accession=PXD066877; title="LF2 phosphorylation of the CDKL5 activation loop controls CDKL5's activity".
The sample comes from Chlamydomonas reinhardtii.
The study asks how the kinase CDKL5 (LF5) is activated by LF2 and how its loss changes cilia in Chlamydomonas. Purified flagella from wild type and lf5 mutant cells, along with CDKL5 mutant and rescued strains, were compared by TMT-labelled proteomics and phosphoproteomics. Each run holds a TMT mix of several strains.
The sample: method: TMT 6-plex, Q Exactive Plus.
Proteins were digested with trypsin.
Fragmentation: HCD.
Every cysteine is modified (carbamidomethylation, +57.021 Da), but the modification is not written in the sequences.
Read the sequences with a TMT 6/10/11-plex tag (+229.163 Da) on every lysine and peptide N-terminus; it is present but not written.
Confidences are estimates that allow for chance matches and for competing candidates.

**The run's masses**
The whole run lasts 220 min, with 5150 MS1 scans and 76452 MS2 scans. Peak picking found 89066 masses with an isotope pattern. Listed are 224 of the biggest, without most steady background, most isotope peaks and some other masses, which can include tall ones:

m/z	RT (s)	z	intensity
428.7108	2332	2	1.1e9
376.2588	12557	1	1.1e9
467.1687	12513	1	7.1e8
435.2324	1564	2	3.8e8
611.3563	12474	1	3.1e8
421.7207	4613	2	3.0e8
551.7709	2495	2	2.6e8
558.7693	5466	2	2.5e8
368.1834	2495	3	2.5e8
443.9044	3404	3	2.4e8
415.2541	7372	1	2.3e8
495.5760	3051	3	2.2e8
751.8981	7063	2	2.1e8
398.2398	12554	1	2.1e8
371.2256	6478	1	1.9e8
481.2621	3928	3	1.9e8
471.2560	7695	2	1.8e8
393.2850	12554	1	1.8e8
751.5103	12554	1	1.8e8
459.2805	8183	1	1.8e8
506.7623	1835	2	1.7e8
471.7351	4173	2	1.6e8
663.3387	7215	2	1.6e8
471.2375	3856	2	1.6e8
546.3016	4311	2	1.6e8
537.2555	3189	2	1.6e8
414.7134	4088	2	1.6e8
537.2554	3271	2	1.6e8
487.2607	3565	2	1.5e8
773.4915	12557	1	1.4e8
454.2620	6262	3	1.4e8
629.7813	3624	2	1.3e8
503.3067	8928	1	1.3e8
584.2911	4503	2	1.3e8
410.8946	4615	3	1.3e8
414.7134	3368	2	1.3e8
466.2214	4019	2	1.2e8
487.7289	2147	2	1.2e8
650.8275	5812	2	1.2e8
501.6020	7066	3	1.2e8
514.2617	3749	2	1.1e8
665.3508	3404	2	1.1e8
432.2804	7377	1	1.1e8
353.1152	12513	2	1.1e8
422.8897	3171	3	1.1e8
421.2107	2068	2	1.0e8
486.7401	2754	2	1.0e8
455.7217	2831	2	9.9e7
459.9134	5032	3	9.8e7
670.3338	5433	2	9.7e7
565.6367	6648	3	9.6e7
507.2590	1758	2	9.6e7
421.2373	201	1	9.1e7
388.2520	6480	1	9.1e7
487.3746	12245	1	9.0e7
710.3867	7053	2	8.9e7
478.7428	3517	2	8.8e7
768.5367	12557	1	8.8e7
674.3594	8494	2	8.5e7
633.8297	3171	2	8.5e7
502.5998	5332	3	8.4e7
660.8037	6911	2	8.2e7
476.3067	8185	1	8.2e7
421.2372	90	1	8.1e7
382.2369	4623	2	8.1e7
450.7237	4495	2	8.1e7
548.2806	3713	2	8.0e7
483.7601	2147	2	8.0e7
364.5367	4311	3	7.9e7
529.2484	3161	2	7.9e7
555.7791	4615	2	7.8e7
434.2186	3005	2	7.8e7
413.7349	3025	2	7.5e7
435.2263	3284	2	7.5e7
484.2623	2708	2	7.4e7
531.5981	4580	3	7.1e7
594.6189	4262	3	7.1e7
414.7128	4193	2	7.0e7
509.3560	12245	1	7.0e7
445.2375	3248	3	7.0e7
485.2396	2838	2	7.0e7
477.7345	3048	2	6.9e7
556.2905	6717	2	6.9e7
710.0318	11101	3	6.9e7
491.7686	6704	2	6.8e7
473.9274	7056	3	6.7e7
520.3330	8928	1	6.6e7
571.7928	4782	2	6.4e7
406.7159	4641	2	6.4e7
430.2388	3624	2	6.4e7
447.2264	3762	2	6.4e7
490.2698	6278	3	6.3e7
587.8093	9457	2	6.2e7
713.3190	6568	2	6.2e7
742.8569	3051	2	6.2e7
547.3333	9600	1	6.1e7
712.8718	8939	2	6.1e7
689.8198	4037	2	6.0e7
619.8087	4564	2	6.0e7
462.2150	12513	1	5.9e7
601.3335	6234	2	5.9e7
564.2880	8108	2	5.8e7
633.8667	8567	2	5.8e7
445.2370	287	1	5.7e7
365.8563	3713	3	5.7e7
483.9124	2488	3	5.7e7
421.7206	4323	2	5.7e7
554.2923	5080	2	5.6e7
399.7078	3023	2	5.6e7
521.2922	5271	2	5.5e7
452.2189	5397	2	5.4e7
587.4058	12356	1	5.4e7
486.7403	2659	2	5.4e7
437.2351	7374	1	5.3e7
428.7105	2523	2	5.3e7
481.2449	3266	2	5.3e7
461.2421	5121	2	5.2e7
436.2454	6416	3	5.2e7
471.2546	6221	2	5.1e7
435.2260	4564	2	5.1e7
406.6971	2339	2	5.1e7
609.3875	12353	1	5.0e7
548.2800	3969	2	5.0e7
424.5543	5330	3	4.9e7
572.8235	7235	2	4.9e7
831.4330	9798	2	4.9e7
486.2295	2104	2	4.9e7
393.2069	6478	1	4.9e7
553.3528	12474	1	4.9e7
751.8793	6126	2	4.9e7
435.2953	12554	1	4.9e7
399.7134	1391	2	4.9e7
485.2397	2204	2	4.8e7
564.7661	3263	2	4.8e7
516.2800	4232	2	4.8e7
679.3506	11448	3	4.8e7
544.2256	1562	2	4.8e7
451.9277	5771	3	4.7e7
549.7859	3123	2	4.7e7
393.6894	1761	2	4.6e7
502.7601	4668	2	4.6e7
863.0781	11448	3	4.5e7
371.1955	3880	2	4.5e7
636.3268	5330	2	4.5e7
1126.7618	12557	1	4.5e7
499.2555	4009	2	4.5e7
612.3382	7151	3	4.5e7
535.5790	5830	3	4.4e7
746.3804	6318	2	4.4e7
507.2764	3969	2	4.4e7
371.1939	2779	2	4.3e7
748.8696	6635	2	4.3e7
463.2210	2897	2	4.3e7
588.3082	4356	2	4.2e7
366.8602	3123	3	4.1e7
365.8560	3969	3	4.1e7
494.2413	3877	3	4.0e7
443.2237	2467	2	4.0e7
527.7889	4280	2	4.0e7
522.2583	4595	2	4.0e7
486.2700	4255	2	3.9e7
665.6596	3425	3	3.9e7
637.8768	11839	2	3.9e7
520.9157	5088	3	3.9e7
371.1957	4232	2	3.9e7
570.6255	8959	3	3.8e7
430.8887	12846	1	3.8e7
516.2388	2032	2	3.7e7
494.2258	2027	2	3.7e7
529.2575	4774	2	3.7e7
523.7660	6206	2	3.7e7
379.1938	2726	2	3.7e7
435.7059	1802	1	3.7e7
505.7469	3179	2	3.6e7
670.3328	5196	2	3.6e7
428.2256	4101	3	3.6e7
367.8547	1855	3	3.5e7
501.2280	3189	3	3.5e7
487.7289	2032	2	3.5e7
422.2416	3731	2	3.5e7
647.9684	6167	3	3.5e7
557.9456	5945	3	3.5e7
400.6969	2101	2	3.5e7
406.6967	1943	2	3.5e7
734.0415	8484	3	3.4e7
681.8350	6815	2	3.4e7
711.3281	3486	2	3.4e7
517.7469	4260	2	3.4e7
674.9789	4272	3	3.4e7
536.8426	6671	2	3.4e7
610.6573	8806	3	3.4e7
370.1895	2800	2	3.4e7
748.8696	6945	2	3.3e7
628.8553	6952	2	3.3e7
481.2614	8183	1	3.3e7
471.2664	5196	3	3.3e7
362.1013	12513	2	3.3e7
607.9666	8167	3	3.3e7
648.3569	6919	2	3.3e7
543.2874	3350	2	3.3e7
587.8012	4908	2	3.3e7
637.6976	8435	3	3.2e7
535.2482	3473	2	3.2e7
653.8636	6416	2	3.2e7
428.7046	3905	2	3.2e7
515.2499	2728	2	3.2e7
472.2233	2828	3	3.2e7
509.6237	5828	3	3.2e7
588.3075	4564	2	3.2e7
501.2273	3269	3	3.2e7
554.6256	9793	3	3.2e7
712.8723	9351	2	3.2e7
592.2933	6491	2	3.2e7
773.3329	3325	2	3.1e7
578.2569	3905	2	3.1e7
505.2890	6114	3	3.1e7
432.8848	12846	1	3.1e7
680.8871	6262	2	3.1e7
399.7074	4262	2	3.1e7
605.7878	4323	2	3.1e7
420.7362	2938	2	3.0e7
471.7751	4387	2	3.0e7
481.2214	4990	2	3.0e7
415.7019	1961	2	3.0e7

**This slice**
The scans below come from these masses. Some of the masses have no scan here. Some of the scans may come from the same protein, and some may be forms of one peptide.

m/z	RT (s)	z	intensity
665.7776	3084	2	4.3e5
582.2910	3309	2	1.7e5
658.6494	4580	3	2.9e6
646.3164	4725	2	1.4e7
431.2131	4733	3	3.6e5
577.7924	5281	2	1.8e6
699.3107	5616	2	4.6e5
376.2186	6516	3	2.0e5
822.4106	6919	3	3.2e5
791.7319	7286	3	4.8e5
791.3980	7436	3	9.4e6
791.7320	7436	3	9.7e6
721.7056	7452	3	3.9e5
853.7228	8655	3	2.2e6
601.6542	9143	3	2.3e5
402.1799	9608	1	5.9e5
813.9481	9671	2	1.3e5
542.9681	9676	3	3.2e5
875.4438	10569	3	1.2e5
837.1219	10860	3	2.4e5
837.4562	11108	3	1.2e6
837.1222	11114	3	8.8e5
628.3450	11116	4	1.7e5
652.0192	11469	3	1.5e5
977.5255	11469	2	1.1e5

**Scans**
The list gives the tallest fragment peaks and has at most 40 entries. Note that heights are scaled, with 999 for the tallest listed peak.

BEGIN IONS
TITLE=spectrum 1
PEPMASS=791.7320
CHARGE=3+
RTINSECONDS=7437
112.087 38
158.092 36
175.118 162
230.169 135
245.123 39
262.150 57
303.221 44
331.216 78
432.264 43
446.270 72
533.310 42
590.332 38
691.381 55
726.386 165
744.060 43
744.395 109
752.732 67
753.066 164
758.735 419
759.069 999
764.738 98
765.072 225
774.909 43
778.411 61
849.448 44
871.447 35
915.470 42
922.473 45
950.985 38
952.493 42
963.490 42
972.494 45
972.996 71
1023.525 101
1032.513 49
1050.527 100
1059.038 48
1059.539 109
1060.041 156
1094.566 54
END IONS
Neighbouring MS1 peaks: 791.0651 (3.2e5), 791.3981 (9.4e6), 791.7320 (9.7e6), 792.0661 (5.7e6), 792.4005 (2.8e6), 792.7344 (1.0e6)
Assignments:
y1: 175.118
y2: 262.150
y4: 446.270
b1: 331.216
b2: 432.264
b3: 533.310
b4: 590.332
b5: 691.381
b6: 778.411
b7: 849.448
b9: 963.490
b10: 1050.527
b15++: 774.909
y1-NH3: 158.092
y2-NH3: 245.123
y7-H3PO4: 726.386
y21-H3PO4++: 972.494
b10-H2O: 1032.513
b17-H2O++: 871.447
a1: 303.221
precursor-H3PO4+++: 758.735
imm. R-NH3: 112.087
whole tag: 230.169
precursor-H3PO4+++ 13C: 759.069
y21-H3PO4++ 13C: 972.996
Assignment: TTTGTSAGGSLAASRPNS[+79.9663]ALSR as its M+1 isotope
Reliability: fairly high
Lower-ranked matches: TTTGTSAGGSLAAS[+79.9663]RPNSALSR as its M+1 isotope [very low]
Same sequence; the site is what is uncertain.
Protein: Uncharacterized protein (CHLRE_02g091900v5, A0A2K3E1D8)

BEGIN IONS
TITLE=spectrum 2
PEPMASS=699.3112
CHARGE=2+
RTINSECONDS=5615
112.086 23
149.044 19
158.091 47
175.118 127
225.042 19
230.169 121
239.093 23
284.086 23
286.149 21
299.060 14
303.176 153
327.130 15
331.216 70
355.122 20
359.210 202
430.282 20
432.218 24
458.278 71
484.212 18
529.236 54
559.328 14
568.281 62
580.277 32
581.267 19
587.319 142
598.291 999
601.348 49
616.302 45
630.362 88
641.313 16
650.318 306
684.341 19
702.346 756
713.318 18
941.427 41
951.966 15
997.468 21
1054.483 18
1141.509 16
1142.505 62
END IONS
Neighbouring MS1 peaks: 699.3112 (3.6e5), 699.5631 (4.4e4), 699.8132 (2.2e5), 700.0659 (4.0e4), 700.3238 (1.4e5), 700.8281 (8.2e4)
Assignments:
y1: 175.118
y3: 303.176
y4: 432.218
b1: 359.210
b2: 458.278
b3: 587.319
b4: 702.346
y1-NH3: 158.091
y3-NH3: 286.149
y6-H3PO4: 598.291
y7-H3PO4: 713.318
y9-H3PO4: 941.427
b4-H2O: 684.341
b7-H3PO4: 997.468
b8-H3PO4: 1054.483
a1: 331.216
a2: 430.282
a3: 559.328
precursor-H3PO4++: 650.318
imm. R-NH3: 112.086
whole tag: 230.169
Assignment: EVEDPS[+79.9663]EGAR
Reliability: high
Protein: Uncharacterized protein (CHLRE_02g091900v5, A0A2K3E1D8)

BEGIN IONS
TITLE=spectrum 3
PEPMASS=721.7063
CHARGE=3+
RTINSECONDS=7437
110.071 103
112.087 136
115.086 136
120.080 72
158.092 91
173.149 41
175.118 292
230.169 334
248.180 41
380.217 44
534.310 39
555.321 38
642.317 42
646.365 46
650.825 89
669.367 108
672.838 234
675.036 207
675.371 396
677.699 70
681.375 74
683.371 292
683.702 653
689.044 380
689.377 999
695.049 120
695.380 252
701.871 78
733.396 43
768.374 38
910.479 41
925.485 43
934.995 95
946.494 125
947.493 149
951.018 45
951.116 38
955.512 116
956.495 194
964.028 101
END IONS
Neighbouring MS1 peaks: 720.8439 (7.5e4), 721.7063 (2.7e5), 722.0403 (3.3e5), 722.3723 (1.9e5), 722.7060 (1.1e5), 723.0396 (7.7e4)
Assignments:
y1: 175.118
y6: 646.365
y7: 733.396
b6++: 380.217
b9++: 555.321
y1-NH3: 158.092
y10-H3PO4: 956.495
precursor-H3PO4+++: 689.044
imm. R-NH3: 112.087
imm. F: 120.080
whole tag: 230.169
Assignment: SSAGARPPRPGS[+79.9663]SPVAFGR
Reliability: medium
Lower-ranked matches: SSAGARPPRPGSS[+79.9663]PVAFGR [very low]
Same sequence; the site is what is uncertain.
Protein: Uncharacterized protein (CHLRE_02g091900v5, A0A2K3E1D8)

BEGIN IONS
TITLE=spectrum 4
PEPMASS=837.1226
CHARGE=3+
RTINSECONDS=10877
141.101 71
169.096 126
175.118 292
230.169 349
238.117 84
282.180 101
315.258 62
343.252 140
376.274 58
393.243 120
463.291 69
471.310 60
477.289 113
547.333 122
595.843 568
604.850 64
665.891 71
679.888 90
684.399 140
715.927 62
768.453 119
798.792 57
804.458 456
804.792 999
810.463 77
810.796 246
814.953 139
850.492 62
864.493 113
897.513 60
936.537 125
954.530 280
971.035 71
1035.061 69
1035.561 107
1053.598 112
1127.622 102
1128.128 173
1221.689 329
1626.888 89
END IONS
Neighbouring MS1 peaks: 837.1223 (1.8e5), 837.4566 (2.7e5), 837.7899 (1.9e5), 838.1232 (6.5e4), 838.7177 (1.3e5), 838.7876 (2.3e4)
Assignments:
y1: 175.118
y6: 684.399
y9: 897.513
y10: 954.530
y11: 1053.598
y13: 1221.689
b1: 343.252
b2: 471.310
b5++: 393.243
b7++: 477.289
y18-H3PO4: 1626.888
y21-H3PO4++: 971.035
y22-H3PO4++: 1035.061
b5-NH3: 768.453
b7-NH3: 936.537
b10-H3PO4++: 595.843
b12-H3PO4++: 679.888
b16-H3PO4++: 814.953
b17-H3PO4++: 864.493
a1: 315.258
precursor-H3PO4+++: 804.458
internal-PA-CO: 141.101
internal-PA: 169.096
internal-PAL: 282.180
whole tag: 230.169
precursor-H3PO4+++ 13C: 804.792
y22-H3PO4++ 13C: 1035.561
Assignment: IQSARPAPAS[+79.9663]PAVGGGVPALVER
Reliability: high
Protein: Uncharacterized protein (CHLRE_02g091900v5, A0A2K3E1D8)

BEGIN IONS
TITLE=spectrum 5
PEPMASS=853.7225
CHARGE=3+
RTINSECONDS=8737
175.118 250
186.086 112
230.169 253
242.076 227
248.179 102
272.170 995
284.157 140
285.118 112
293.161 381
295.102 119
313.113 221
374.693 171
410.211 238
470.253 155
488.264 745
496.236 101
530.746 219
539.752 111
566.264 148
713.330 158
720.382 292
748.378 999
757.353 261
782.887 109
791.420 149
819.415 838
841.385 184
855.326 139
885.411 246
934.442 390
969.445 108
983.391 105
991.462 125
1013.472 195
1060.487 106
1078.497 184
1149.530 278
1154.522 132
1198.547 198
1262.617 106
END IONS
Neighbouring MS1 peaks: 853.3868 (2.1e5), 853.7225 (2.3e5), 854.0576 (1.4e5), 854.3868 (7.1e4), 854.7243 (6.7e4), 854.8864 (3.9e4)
Assignments:
y1: 175.118
y2: 272.170
y9: 855.326
y11: 983.391
b4: 488.264
b6: 748.378
b7: 819.415
b8: 934.442
b9: 991.462
b10: 1078.497
b11: 1149.530
b12: 1262.617
y9-H3PO4: 757.353
y11-H3PO4: 885.411
y13-H3PO4: 1013.472
y16-H3PO4: 1198.547
b4-H2O: 470.253
b10-H2O: 1060.487
a6: 720.382
a7: 791.420
internal-GGA: 186.086
whole tag: 230.169
Assignment: GGGSPYAN[+0.9840]GSALGGAGAGAGSGGGT[+79.9663]SPR as its M+1 isotope
Reliability: fairly high
Protein: Uncharacterized protein (CHLRE_01g022750v5, A0A2K3E663)

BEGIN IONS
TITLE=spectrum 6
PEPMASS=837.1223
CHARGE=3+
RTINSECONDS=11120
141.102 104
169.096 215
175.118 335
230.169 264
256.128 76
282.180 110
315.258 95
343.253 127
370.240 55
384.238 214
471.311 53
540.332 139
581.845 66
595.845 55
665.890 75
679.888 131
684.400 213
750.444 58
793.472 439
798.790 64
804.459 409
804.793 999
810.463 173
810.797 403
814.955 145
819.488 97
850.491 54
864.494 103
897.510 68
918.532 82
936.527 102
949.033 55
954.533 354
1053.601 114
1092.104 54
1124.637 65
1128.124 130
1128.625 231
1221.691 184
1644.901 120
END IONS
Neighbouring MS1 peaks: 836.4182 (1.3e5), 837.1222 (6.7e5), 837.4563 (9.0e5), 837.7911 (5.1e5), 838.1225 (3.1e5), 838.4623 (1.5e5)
The same precursor as scan 4, but 4 min later. A modification may sit on another residue here, which would move the fragments between the two sites. Shared peaks include scan 4's b1, b2, y1, y6, y9, y10, y11 and y13.
Assignments:
y1: 175.118
y6: 684.400
y9: 897.510
y10: 954.533
y11: 1053.601
y12: 1124.637
y13: 1221.691
y18: 1644.901
y20++: 936.527
b1: 343.253
b2: 471.311
b3-H3PO4: 540.332
b5-H3PO4++: 384.238
b10-H3PO4++: 595.845
b12-H3PO4++: 679.888
b16-H3PO4++: 814.955
b17-H3PO4++: 864.494
a1: 315.258
precursor-H3PO4+++: 804.459
internal-PA-CO: 141.102
internal-PA: 169.096
internal-PAS: 256.128
internal-PAL: 282.180
whole tag: 230.169
precursor-H3PO4+++ 13C: 804.793
Assignment: IQS[+79.9663]ARPAPASPAVGGGVPALVER
Reliability: high
Protein: Uncharacterized protein (CHLRE_02g091900v5, A0A2K3E1D8)

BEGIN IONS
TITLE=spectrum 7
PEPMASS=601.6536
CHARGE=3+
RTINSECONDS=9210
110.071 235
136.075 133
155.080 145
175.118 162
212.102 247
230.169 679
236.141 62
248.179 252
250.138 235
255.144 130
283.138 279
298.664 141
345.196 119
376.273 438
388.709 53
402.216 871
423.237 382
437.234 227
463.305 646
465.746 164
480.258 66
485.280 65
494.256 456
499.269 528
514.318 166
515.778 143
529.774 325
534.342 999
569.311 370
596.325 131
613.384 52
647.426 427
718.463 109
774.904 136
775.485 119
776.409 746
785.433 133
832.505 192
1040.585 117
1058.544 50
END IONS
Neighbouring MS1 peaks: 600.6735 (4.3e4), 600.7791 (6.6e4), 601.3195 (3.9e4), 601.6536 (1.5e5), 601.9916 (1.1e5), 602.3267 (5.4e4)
Assignments:
y1: 376.273
y2: 463.305
y3: 534.342
y4: 647.426
y5: 718.463
y6: 775.485
y7: 832.505
b1: 345.196
b2: 402.216
b3: 499.269
b4: 596.325
b6-H3PO4: 776.409
b10-H3PO4: 1058.544
internal-GP: 155.080
internal-PGG: 212.102
internal-PGGA: 283.138
whole tag: 230.169
Assignment: DGPPPT[+79.9663]PGGAIASK
Reliability: high
Protein: Uncharacterized protein (CHLRE_02g091900v5, A0A2K3E1D8)

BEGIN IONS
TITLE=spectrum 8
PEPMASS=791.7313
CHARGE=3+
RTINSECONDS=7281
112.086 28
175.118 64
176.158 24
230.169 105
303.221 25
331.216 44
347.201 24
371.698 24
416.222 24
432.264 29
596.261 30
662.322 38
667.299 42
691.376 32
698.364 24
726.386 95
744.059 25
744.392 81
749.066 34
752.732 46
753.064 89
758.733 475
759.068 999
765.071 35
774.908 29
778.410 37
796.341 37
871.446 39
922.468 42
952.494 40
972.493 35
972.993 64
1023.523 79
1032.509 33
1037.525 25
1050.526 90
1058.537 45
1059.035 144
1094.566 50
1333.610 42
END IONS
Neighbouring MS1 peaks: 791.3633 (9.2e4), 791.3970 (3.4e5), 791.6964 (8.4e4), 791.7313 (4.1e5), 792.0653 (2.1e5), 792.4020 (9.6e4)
Assignments:
y1: 175.118
b1: 331.216
b2: 432.264
b5: 691.376
b6: 778.410
b10: 1050.526
b15++: 774.908
y7-H3PO4: 726.386
y21-H3PO4++: 972.493
b10-H2O: 1032.509
b17-H2O++: 871.446
a1: 303.221
precursor-H3PO4+++: 758.733
imm. R-NH3: 112.086
whole tag: 230.169
precursor-H3PO4+++ 13C: 759.068
y21-H3PO4++ 13C: 972.993
Assignment: TTTGTSAGGSLAASRPNS[+79.9663]ALSR as its M+1 isotope
Reliability: very low
Lower-ranked matches: TTTGTSAGGSLAAS[+79.9663]RPNSALSR as its M+1 isotope [very low]; TTTGTSAGGSLAASRPNSALS[+79.9663]R as its M+1 isotope [very low]
Same sequence; the site is what is uncertain.
Protein: Uncharacterized protein (CHLRE_02g091900v5, A0A2K3E1D8)

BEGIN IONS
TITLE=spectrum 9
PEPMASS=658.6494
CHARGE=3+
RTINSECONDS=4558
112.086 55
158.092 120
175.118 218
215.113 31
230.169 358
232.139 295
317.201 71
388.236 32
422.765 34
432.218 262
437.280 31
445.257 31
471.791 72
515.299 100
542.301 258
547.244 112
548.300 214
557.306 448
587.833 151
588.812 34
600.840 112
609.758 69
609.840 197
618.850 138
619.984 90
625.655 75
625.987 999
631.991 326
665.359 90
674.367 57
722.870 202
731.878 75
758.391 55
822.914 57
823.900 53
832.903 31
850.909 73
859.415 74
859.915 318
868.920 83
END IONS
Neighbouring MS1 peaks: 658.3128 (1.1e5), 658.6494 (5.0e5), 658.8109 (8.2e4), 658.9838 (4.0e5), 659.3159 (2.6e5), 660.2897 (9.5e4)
Assignments:
y1: 175.118
y2: 232.139
y4: 432.218
y5: 547.244
b1: 317.201
b2: 388.236
b3: 445.257
b5++: 437.280
y1-NH3: 158.092
y2-NH3: 215.113
b6-H3PO4++: 471.791
b10-H3PO4++: 665.359
b11-H3PO4++: 722.870
b12-H3PO4++: 758.391
b13-H3PO4++: 822.914
precursor-H3PO4+++: 625.987
imm. R-NH3: 112.086
whole tag: 230.169
Assignment: SAGAKS[+79.9663]QSGDDAEGR
Reliability: fairly high
Lower-ranked matches: SAGAKSQS[+79.9663]GDDAEGR [very low]
Same sequence; the site is what is uncertain.
Protein: Uncharacterized protein (CHLRE_01g022750v5, A0A2K3E663)

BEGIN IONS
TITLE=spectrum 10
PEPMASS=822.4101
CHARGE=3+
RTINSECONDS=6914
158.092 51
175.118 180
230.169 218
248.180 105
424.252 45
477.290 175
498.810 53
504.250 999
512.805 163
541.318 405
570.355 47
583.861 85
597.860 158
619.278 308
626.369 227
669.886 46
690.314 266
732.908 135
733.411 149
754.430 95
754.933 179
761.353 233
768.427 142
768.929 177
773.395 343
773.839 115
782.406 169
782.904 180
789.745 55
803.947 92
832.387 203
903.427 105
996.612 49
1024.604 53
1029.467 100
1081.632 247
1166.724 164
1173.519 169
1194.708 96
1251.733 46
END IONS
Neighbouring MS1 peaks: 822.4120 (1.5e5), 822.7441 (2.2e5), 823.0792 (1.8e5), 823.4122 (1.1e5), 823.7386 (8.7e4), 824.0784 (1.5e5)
Assignments:
y1: 175.118
y6: 504.250
y7: 619.278
y8: 690.314
y9: 761.353
y10: 832.387
y11: 903.427
b7++: 477.290
b8: 1024.604
b8++: 512.805
b9: 1081.632
b9++: 541.318
b10: 1194.708
b10++: 597.860
b11: 1251.733
b11++: 626.369
b12++: 669.886
y1-NH3: 158.092
y13-H3PO4: 1029.467
y15-H3PO4: 1173.519
b14-H3PO4++: 732.908
b15-H3PO4++: 768.427
b16-H3PO4++: 803.947
a8: 996.612
a10: 1166.724
precursor-H3PO4+++: 789.745
whole tag: 230.169
b14-H3PO4++ 13C: 733.411
b15-H3PO4++ 13C: 768.929
Assignment: QRPVTAAAGIGSGS[+79.9663]AAAAN[+0.9840]GGASGR
Reliability: fairly high
Protein: Uncharacterized protein (CHLRE_01g022750v5, A0A2K3E663)

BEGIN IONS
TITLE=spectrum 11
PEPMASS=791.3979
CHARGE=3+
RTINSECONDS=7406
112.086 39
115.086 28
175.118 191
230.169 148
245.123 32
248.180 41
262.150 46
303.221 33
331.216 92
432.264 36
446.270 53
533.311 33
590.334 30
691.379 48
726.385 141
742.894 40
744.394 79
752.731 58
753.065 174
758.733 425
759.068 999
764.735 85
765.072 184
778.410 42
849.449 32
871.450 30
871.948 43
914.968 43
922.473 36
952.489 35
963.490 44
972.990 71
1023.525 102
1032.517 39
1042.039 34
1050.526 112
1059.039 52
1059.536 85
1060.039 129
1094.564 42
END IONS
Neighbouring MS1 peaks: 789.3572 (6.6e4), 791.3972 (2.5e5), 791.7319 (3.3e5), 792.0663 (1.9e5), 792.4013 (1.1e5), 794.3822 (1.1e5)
Assignments:
y1: 175.118
y2: 262.150
y4: 446.270
b1: 331.216
b2: 432.264
b3: 533.311
b4: 590.334
b5: 691.379
b6: 778.410
b7: 849.449
b9: 963.490
b10: 1050.526
y2-NH3: 245.123
y7-H3PO4: 726.385
b10-H2O: 1032.517
b17-H2O++: 871.450
b17-NH3++: 871.948
b18-H3PO4++: 914.968
a1: 303.221
precursor-H3PO4+++: 758.733
imm. R-NH3: 112.086
whole tag: 230.169
precursor-H3PO4+++ 13C: 759.068
Assignment: TTTGTSAGGSLAASRPNS[+79.9663]ALSR
Reliability: medium
Lower-ranked matches: TTTGTSAGGSLAAS[+79.9663]RPNSALSR [very low]
Same sequence; the site is what is uncertain.
Protein: Uncharacterized protein (CHLRE_02g091900v5, A0A2K3E1D8)

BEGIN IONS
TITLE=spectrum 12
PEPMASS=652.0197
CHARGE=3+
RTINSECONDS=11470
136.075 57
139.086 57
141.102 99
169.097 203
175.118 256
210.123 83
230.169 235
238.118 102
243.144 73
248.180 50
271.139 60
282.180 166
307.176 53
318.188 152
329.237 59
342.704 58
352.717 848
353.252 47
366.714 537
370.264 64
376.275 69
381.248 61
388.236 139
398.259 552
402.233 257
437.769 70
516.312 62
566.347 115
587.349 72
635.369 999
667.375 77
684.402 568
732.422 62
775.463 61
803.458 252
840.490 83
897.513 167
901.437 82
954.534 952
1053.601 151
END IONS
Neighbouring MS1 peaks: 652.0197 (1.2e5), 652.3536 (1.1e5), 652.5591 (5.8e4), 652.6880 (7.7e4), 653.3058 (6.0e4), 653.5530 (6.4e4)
Compared with scan 6, this peptide measures about 555.31 Da lighter. The peaks in common include that scan's y1, y6, y9, y10 and y11.
Assignments:
y1: 175.118
y4: 516.312
y5: 587.349
y6: 684.402
y6++: 342.704
y8: 840.490
y9: 897.513
y10: 954.534
y11: 1053.601
b2: 398.259
b4: 566.347
b7: 901.437
y6-NH3: 667.375
b5-H3PO4: 635.369
b6-H3PO4: 732.422
b7-H3PO4: 803.458
a2: 370.264
internal-AP-CO: 141.102
internal-AP: 169.097
internal-VGGG: 271.139
internal-PAL: 282.180
internal-VPAL: 381.248
whole tag: 230.169
Assignment: PAPAS[+79.9663]PAVGGGVPALVER
Reliability: high
Protein: Uncharacterized protein (CHLRE_02g091900v5, A0A2K3E1D8)

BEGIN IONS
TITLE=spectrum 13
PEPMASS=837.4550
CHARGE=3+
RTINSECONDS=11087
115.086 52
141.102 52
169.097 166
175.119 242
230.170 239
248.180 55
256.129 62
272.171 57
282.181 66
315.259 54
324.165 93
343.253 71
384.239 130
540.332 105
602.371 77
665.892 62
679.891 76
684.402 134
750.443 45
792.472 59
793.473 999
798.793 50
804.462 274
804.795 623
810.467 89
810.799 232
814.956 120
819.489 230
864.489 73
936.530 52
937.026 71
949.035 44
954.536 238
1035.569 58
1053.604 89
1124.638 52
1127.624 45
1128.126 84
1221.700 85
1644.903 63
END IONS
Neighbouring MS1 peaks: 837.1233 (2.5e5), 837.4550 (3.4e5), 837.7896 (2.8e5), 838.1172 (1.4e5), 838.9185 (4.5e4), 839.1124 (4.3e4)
Assignments:
y1: 175.119
y6: 684.402
y10: 954.536
y11: 1053.604
y12: 1124.638
y13: 1221.700
y18: 1644.903
y20++: 936.530
b1: 343.253
b3-H3PO4: 540.332
b5-H3PO4++: 384.239
b12-H3PO4++: 679.891
b16-H3PO4++: 814.956
b17-H3PO4++: 864.489
a1: 315.259
precursor-H3PO4+++: 804.462
internal-PAS: 256.129
internal-PAL: 282.181
whole tag: 230.170
precursor-H3PO4+++ 13C: 804.795
y20++ 13C: 937.026
Assignment: IQS[+79.9663]ARPAPASPAVGGGVPALVER as its M+1 isotope
Reliability: fairly high
Protein: Uncharacterized protein (CHLRE_02g091900v5, A0A2K3E1D8)

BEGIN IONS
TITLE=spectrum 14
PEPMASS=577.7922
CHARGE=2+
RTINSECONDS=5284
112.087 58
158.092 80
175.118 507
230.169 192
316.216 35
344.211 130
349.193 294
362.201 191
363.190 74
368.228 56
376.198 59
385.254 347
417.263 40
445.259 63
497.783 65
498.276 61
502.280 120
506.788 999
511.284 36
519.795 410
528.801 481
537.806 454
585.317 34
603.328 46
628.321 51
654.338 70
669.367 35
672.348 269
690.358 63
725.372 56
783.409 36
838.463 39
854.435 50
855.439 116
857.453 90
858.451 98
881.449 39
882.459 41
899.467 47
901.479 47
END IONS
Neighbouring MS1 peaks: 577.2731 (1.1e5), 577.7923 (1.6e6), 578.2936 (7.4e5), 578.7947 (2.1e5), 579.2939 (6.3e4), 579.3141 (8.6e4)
Assignments:
y1: 175.118
y3: 385.254
b1: 344.211
b2: 445.259
b3: 502.280
b4: 603.328
y1-NH3: 158.092
y3-NH3: 368.228
b4-H2O: 585.317
b5-H3PO4: 672.348
a1: 316.216
a2: 417.263
precursor-H3PO4++: 528.801
imm. R-NH3: 112.087
whole tag: 230.169
Assignment: NTGTS[+79.9663]PLR
Reliability: high
Protein: Uncharacterized protein (CHLRE_02g091900v5, A0A2K3E1D8)

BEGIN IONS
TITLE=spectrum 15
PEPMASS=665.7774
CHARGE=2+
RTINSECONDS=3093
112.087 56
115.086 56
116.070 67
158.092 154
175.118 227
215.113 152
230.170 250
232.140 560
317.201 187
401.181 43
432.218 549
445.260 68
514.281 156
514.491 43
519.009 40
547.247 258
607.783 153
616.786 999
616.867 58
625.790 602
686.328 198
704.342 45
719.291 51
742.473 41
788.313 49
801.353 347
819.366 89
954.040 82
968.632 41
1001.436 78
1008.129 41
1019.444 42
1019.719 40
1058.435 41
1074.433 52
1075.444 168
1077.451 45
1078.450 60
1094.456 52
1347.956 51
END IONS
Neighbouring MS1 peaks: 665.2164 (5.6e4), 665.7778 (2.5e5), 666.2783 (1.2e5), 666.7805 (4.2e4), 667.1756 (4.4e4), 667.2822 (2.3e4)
Against scan 9, this peptide measures about 643.39 Da lighter. Recurring here: that scan's b1, y1, y2, y4 and y5.
Assignments:
y1: 175.118
y2: 232.140
y4: 432.218
y5: 547.247
y7: 719.291
b1: 317.201
b2: 445.260
y1-NH3: 158.092
y2-NH3: 215.113
y8-H3PO4: 788.313
b3-H3PO4: 514.281
b5-H3PO4: 686.328
b6-H3PO4: 801.353
b8-H3PO4: 1001.436
precursor-H3PO4++: 616.786
imm. R-NH3: 112.087
whole tag: 230.170
Assignment: SQS[+79.9663]GDDAEGR
Reliability: high
Protein: Uncharacterized protein (CHLRE_01g022750v5, A0A2K3E663)

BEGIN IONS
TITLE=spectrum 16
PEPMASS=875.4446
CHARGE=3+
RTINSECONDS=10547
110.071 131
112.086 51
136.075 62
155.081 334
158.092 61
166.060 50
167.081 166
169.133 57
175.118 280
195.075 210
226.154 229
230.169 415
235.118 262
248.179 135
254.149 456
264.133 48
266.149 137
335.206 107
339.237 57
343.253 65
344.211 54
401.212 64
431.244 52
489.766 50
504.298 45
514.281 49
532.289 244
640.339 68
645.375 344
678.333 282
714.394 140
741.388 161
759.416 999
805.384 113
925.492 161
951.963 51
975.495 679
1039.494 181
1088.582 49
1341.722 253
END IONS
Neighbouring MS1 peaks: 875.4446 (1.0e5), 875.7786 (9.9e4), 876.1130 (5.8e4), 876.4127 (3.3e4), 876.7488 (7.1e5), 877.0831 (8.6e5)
Assignments:
y1: 175.118
y3: 401.212
y7: 805.384
y9: 1039.494
b1: 344.211
b2: 431.244
b3: 532.289
b4: 645.375
b5: 759.416
y1-NH3: 158.092
y6-CH4SO: 640.339
y7-CH4SO: 741.388
y9-CH4SO: 975.495
y10-CH4SO: 1088.582
y13-CH4SO: 1341.722
b3-H2O: 514.281
b7-H3PO4: 925.492
a3: 504.298
internal-VPG: 254.149
imm. H: 110.071
imm. R-NH3: 112.086
whole tag: 230.169
Assignment: NSTLNPS[+79.9663]PVPGVIPHTGM[+15.9949]VPER
Reliability: fairly high
Protein: Uncharacterized protein (CHLRE_02g091900v5, A0A2K3E1D8)

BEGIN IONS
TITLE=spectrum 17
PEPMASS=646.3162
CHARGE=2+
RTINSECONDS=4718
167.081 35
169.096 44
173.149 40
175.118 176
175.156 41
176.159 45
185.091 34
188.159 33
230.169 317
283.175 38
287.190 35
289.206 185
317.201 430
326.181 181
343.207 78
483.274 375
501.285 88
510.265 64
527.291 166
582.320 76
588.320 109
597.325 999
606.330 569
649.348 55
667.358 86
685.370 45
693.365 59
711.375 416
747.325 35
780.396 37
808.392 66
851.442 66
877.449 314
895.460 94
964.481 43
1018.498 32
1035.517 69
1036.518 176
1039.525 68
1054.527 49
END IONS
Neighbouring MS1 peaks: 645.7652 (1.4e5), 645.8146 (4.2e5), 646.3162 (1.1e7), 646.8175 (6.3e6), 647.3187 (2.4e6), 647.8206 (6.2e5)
Assignments:
y1: 175.118
y3: 343.207
y5: 527.291
y7: 711.375
b1: 317.201
y3-NH3: 326.181
y5-NH3: 510.265
y7-H2O: 693.365
y8-H3PO4: 780.396
y9-H3PO4: 877.449
b3-H3PO4: 483.274
b5-H3PO4: 667.358
b5-H2O: 747.325
b7-H3PO4: 851.442
a1: 289.206
precursor-H3PO4++: 597.325
internal-PS-H2O: 167.081
internal-PA: 169.096
internal-PS: 185.091
whole tag: 230.169
Assignment: SPS[+79.9663]PSPSPAR
Reliability: fairly high
Lower-ranked matches: SPSPS[+79.9663]PSPAR [very low]
Same sequence; the site is what is uncertain.
Protein: Uncharacterized protein (CHLRE_02g091900v5, A0A2K3E1D8)

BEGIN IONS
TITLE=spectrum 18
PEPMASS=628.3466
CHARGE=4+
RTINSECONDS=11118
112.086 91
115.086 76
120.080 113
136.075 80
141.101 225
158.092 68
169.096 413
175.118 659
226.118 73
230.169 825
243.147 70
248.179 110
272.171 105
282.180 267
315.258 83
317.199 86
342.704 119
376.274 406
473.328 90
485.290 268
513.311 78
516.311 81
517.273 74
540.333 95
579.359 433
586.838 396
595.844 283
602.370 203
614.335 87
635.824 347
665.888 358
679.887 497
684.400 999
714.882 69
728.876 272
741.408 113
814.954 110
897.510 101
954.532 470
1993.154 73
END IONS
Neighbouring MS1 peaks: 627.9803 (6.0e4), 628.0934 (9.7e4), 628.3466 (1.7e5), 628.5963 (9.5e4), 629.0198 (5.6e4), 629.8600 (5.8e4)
Assignments:
y1: 175.118
y4: 516.311
y6: 684.400
y6++: 342.704
y9: 897.510
y10: 954.532
b7++: 517.273
b12++: 728.876
y1-NH3: 158.092
b3-H3PO4: 540.333
b10-H3PO4++: 595.844
b10-H2O++: 635.824
b12-H3PO4++: 679.887
b16-H3PO4++: 814.954
a1: 315.258
internal-PA-CO: 141.101
internal-PA: 169.096
internal-PAL: 282.180
imm. R-NH3: 112.086
whole tag: 230.169
Assignment: IQS[+79.9663]ARPAPASPAVGGGVPALVER as its M+1 isotope
Reliability: medium
Lower-ranked matches: IQSARPAPAS[+79.9663]PAVGGGVPALVER as its M+1 isotope [very low]
Same sequence; the site is what is uncertain.
Protein: Uncharacterized protein (CHLRE_02g091900v5, A0A2K3E1D8)

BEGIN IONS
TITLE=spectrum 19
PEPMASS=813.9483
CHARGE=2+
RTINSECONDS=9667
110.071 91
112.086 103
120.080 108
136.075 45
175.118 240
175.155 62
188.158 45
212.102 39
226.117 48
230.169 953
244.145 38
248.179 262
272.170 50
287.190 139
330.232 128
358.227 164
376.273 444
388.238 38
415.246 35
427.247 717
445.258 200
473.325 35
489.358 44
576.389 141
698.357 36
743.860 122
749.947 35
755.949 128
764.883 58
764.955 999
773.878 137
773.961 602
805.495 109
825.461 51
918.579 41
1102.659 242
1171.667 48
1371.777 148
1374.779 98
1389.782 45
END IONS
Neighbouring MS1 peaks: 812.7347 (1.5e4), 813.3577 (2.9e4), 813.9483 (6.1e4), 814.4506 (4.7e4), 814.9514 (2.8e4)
Assignments:
y1: 376.273
y2: 489.358
y3: 576.389
y5: 805.495
y6: 918.579
y8: 1102.659
b1: 287.190
b2: 358.227
b3-H3PO4: 427.247
b7-H3PO4: 825.461
a2: 330.232
precursor-H3PO4++: 764.955
whole tag: 230.169
Assignment: GAS[+79.9663]PSLTQSIK
Reliability: fairly high
Protein: Uncharacterized protein (CHLRE_01g022750v5, A0A2K3E663)

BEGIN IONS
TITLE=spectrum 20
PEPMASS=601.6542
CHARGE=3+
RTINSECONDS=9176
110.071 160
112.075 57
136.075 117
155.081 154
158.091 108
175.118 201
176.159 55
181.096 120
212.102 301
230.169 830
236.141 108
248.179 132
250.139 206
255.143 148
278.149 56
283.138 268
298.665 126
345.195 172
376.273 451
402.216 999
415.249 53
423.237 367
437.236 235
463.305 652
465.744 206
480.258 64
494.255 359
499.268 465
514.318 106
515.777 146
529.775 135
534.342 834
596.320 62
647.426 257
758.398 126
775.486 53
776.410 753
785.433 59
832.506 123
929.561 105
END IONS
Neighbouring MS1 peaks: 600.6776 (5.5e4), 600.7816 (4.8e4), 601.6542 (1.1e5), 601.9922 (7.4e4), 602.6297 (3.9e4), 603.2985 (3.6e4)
Same precursor as scan 7. The peaks in common include that scan's b3, b4, y1, y2, y3, y4, y6 and y7.
Assignments:
y1: 376.273
y2: 463.305
y3: 534.342
y4: 647.426
y6: 775.486
y7: 832.506
y8: 929.561
b1: 345.195
b2: 402.216
b3: 499.268
b4: 596.320
b6-H3PO4: 776.410
internal-GP: 155.081
internal-PGG: 212.102
internal-PGGA: 283.138
whole tag: 230.169
Assignment: DGPPPT[+79.9663]PGGAIASK
Reliability: high
Protein: Uncharacterized protein (CHLRE_02g091900v5, A0A2K3E1D8)

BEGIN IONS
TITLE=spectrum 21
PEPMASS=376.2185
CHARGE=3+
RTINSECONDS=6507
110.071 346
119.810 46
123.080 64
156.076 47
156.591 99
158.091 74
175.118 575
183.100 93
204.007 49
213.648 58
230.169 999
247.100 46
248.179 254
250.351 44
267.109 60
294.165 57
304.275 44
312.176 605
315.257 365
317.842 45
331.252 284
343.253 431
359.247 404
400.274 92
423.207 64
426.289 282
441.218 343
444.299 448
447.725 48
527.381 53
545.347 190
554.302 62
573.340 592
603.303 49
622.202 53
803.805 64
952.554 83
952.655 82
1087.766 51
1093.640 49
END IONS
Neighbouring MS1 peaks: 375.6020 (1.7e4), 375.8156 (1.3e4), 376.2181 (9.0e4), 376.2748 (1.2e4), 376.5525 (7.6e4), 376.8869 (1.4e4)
Assignments:
y1: 175.118
y2: 312.176
y2++: 156.591
y3: 441.218
y4: 554.302
b1: 343.253
b2: 444.299
b3: 573.340
y1-NH3: 158.091
y2-H2O: 294.165
y3-H2O: 423.207
b2-H2O: 426.289
a1: 315.257
a3: 545.347
internal-EH: 267.109
imm. H: 110.071
whole tag: 230.169
Assignment: ITELEHR
Reliability: high
Protein: Uncharacterized protein (CHLRE_02g091900v5, A0A2K3E1D8)

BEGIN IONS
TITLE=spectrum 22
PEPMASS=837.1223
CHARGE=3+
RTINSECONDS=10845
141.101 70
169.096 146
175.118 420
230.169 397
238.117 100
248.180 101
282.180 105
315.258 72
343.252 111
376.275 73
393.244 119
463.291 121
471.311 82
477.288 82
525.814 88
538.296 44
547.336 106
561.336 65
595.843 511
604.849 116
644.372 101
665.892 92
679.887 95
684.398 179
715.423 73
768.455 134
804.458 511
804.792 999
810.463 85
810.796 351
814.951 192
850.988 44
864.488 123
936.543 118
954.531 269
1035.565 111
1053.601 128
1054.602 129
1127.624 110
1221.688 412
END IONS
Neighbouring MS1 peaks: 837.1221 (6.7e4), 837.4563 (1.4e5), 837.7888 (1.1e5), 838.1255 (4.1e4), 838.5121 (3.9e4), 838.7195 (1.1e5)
The same precursor as scan 6, but 5 min earlier. A modification may sit on another residue here, which would move the fragments between the two sites. Recurring here: that scan's b1, b2, y1, y6, y10, y11 and y13.
Assignments:
y1: 175.118
y6: 684.398
y10: 954.531
y11: 1053.601
y13: 1221.688
b1: 343.252
b2: 471.311
b5++: 393.244
b7++: 477.288
b8++: 525.814
b9++: 561.336
b5-NH3: 768.455
b7-NH3: 936.543
b10-H3PO4++: 595.843
b11-H3PO4++: 644.372
b12-H3PO4++: 679.887
b16-H3PO4++: 814.951
b17-H3PO4++: 864.488
b21-H3PO4++: 1054.602
a1: 315.258
precursor-H3PO4+++: 804.458
internal-PA-CO: 141.101
internal-PA: 169.096
internal-PAL: 282.180
whole tag: 230.169
precursor-H3PO4+++ 13C: 804.792
Assignment: IQSARPAPAS[+79.9663]PAVGGGVPALVER
Reliability: high
Protein: Uncharacterized protein (CHLRE_02g091900v5, A0A2K3E1D8)

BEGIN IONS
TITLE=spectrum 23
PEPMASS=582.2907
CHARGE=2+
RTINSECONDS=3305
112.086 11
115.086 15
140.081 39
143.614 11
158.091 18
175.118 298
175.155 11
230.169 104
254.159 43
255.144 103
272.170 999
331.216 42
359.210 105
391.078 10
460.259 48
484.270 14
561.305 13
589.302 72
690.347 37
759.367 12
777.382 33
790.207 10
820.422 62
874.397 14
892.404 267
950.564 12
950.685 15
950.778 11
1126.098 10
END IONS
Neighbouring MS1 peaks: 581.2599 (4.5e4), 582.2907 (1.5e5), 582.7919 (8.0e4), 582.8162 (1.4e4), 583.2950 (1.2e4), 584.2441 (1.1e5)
Assignments:
y1: 175.118
y2: 272.170
b1: 359.210
b2: 460.259
b3: 589.302
b4: 690.347
b5: 777.382
b6: 892.404
y1-NH3: 158.091
y2-H2O: 254.159
y2-NH3: 255.144
b5-H2O: 759.367
b6-H2O: 874.397
a1: 331.216
a3: 561.305
imm. R-NH3: 112.086
whole tag: 230.169
Assignment: ETETSDPR
Reliability: high
Protein: Uncharacterized protein (CHLRE_02g091900v5, A0A2K3E1D8)

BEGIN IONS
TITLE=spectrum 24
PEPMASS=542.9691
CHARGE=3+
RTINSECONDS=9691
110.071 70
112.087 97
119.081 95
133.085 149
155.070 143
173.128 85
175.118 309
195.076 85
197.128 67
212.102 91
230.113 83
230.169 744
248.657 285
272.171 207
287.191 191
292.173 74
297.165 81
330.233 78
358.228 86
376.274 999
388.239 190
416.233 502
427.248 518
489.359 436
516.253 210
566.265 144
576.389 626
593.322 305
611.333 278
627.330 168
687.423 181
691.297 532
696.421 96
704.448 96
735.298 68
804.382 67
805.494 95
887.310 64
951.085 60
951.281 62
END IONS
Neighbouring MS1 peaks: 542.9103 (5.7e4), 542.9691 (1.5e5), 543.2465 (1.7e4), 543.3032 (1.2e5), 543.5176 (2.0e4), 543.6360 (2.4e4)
Same neutral mass as scan 19, in a different charge state and at about the same time. Recurring here: that scan's b1, b2, y1, y2, y3 and y5.
Assignments:
y1: 376.274
y2: 489.359
y3: 576.389
y4: 704.448
y5: 805.494
b1: 287.191
b2: 358.228
y4-NH3: 687.423
b3-H3PO4: 427.248
b5-H3PO4: 611.333
b5-H2O: 691.297
b6-H2O: 804.382
a2: 330.233
internal-TQ-H2O: 212.102
internal-TQ: 230.113
whole tag: 230.169
Assignment: GAS[+79.9663]PSLTQSIK
Reliability: high
Protein: Uncharacterized protein (CHLRE_01g022750v5, A0A2K3E663)

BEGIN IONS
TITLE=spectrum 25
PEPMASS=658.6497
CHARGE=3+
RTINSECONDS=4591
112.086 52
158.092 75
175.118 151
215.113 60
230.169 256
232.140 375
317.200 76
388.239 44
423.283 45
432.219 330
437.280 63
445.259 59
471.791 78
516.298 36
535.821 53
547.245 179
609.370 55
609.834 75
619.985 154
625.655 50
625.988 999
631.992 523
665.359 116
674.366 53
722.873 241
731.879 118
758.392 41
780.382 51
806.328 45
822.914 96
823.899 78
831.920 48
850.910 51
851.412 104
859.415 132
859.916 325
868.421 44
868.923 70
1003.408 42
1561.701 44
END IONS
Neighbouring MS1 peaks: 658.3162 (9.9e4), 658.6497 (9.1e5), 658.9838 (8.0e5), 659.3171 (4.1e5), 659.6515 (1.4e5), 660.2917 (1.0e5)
Same precursor as scan 9. The peaks in common include scan 9's b1, b2, b3, b5++, y1, y2, y4 and y5.
Assignments:
y1: 175.118
y2: 232.140
y4: 432.219
y5: 547.245
y8: 806.328
b1: 317.200
b2: 388.239
b3: 445.259
b4: 516.298
b5++: 437.280
y1-NH3: 158.092
y2-NH3: 215.113
y10-H3PO4: 1003.408
y14-H3PO4++: 780.382
b6-H3PO4++: 471.791
b7-H3PO4++: 535.821
b10-H3PO4++: 665.359
b11-H3PO4++: 722.873
b12-H3PO4++: 758.392
b13-H3PO4++: 822.914
precursor-H3PO4+++: 625.988
imm. R-NH3: 112.086
whole tag: 230.169
Assignment: SAGAKS[+79.9663]QSGDDAEGR
Reliability: high
Protein: Uncharacterized protein (CHLRE_01g022750v5, A0A2K3E663)

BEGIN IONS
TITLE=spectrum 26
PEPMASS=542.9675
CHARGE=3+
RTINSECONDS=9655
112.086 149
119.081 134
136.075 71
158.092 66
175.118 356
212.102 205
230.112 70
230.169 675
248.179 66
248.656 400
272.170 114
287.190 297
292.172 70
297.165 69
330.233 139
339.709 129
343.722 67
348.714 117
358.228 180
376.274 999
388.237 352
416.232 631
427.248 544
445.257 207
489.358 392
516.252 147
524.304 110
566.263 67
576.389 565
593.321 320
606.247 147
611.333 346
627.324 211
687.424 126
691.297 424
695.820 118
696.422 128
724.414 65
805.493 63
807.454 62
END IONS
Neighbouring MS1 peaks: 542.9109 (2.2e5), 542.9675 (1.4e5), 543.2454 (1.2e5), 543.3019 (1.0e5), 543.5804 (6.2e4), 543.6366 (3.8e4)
The same neutral mass as scan 19, at another charge and at about the same time. Recurring here: that scan's b1, b2, y1, y2, y3 and y5.
Assignments:
y1: 376.274
y2: 489.358
y3: 576.389
y5: 805.493
b1: 287.190
b2: 358.228
y4-NH3: 687.424
y4-H2O++: 343.722
b3-H3PO4: 427.248
b4-H3PO4: 524.304
b5-H3PO4: 611.333
b5-H2O: 691.297
b6-H3PO4: 724.414
a2: 330.233
internal-TQ-H2O: 212.102
internal-TQ: 230.112
whole tag: 230.169
Assignment: GAS[+79.9663]PSLTQSIK
Reliability: fairly high
Lower-ranked matches: GASPS[+79.9663]LTQSIK [very low]
Same sequence; the site is what is uncertain.
Protein: Uncharacterized protein (CHLRE_01g022750v5, A0A2K3E663)

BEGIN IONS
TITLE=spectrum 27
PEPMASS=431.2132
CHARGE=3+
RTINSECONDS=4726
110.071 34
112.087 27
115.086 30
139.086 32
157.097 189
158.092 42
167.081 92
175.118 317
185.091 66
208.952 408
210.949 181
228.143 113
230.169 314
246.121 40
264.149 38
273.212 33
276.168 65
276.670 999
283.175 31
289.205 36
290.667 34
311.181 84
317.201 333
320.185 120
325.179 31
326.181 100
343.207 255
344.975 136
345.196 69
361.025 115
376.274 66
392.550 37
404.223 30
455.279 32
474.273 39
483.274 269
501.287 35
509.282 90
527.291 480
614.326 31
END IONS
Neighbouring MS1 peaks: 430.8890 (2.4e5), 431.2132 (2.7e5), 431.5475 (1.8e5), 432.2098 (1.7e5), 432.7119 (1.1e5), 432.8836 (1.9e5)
Same neutral mass as scan 17, in a different charge state and at about the same time. Shared peaks include scan 17's b1, y1, y3 and y5.
Assignments:
y1: 175.118
y3: 343.207
y5: 527.291
y5++: 264.149
y6: 614.326
b1: 317.201
y1-NH3: 158.092
y2-H2O: 228.143
y3-NH3: 326.181
y5-H2O: 509.282
b3-H3PO4: 483.274
a1: 289.205
imm. R-NH3: 112.087
whole tag: 230.169
Assignment: SPS[+79.9663]PSPSPAR
Reliability: low
Lower-ranked matches: SPSPS[+79.9663]PSPAR [low]
Same sequence; the site is what is uncertain.
Protein: Uncharacterized protein (CHLRE_02g091900v5, A0A2K3E1D8)

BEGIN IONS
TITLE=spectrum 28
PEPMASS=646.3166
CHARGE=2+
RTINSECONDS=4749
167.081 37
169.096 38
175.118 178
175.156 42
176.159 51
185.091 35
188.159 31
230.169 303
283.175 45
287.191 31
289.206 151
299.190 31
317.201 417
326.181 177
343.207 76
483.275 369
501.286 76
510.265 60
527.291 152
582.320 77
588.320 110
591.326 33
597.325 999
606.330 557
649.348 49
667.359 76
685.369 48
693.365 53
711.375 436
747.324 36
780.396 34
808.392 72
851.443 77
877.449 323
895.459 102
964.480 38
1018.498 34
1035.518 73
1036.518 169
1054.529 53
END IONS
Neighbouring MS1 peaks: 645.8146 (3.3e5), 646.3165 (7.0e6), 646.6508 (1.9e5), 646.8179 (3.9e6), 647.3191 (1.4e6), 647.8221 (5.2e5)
Same precursor as scan 17. Recurring here: scan 17's b1, y1, y3, y5 and y7.
Assignments:
y1: 175.118
y3: 343.207
y5: 527.291
y7: 711.375
b1: 317.201
y3-NH3: 326.181
y5-NH3: 510.265
y7-H2O: 693.365
y8-H3PO4: 780.396
y9-H3PO4: 877.449
b3-H3PO4: 483.275
b5-H3PO4: 667.359
b5-H2O: 747.324
b7-H3PO4: 851.443
a1: 289.206
precursor-H3PO4++: 597.325
internal-PS-H2O: 167.081
internal-PA: 169.096
internal-PS: 185.091
whole tag: 230.169
Assignment: SPS[+79.9663]PSPSPAR
Reliability: fairly high
Lower-ranked matches: SPSPS[+79.9663]PSPAR [very low]
Same sequence; the site is what is uncertain.
Protein: Uncharacterized protein (CHLRE_02g091900v5, A0A2K3E1D8)

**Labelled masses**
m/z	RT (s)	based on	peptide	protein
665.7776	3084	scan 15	SQS[+79.9663]GDDAEGR	Uncharacterized protein (A0A2K3E663)
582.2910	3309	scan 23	ETETSDPR	Uncharacterized protein (A0A2K3E1D8)
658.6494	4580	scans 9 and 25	SAGAKS[+79.9663]QSGDDAEGR	Uncharacterized protein (A0A2K3E663)
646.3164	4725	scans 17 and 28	SPS[+79.9663]PSPSPAR (site uncertain)	Uncharacterized protein (A0A2K3E1D8)
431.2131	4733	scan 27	SPS[+79.9663]PSPSPAR (site uncertain)	Uncharacterized protein (A0A2K3E1D8)
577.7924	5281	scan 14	NTGTS[+79.9663]PLR	Uncharacterized protein (A0A2K3E1D8)
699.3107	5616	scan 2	EVEDPS[+79.9663]EGAR	Uncharacterized protein (A0A2K3E1D8)
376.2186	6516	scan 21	ITELEHR	Uncharacterized protein (A0A2K3E1D8)
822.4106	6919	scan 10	QRPVTAAAGIGSGS[+79.9663]AAAAN[+0.9840]GGASGR	Uncharacterized protein (A0A2K3E663)
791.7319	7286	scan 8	TTTGTSAGGSLAASRPNS[+79.9663]ALSR as its M+1 isotope (site uncertain)	Uncharacterized protein (A0A2K3E1D8)
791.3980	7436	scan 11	TTTGTSAGGSLAASRPNS[+79.9663]ALSR (site uncertain)	Uncharacterized protein (A0A2K3E1D8)
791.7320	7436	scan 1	TTTGTSAGGSLAASRPNS[+79.9663]ALSR as its M+1 isotope (site uncertain)	Uncharacterized protein (A0A2K3E1D8)
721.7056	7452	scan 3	SSAGARPPRPGS[+79.9663]SPVAFGR (site uncertain)	Uncharacterized protein (A0A2K3E1D8)
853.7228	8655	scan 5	GGGSPYAN[+0.9840]GSALGGAGAGAGSGGGT[+79.9663]SPR as its M+1 isotope	Uncharacterized protein (A0A2K3E663)
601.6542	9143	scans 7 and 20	DGPPPT[+79.9663]PGGAIASK	Uncharacterized protein (A0A2K3E1D8)
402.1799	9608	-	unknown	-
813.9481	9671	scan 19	GAS[+79.9663]PSLTQSIK	Uncharacterized protein (A0A2K3E663)
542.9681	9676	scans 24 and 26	GAS[+79.9663]PSLTQSIK	Uncharacterized protein (A0A2K3E663)
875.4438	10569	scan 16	NSTLNPS[+79.9663]PVPGVIPHTGM[+15.9949]VPER	Uncharacterized protein (A0A2K3E1D8)
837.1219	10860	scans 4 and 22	IQSARPAPAS[+79.9663]PAVGGGVPALVER	Uncharacterized protein (A0A2K3E1D8)
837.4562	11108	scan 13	IQS[+79.9663]ARPAPASPAVGGGVPALVER as its M+1 isotope	Uncharacterized protein (A0A2K3E1D8)
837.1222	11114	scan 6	IQS[+79.9663]ARPAPASPAVGGGVPALVER	Uncharacterized protein (A0A2K3E1D8)
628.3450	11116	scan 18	IQS[+79.9663]ARPAPASPAVGGGVPALVER as its M+1 isotope (site uncertain)	Uncharacterized protein (A0A2K3E1D8)
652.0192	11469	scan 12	PAPAS[+79.9663]PAVGGGVPALVER	Uncharacterized protein (A0A2K3E1D8)
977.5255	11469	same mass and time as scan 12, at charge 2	PAPAS[+79.9663]PAVGGGVPALVER	Uncharacterized protein (A0A2K3E1D8)

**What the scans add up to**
- Scans 1, 2, 3, 4, 6, 7, 8, 11, 12, 13, 14, 16, 17, 18, 20, 21, 22, 23, 27 and 28: 11 peptides of Uncharacterized protein (CHLRE_02g091900v5, A0A2K3E1D8). These scans cover residues 285-294, 569-650, 758-764, 916-923, 1026-1039 and 1065-1086 of its 1109 residues.
- Scans 5, 9, 10, 15, 19, 24, 25 and 26: 5 peptides of Uncharacterized protein (CHLRE_01g022750v5, A0A2K3E663). These scans cover residues 2101-2153, 2162-2176 and 2204-2214 of its 2577 residues.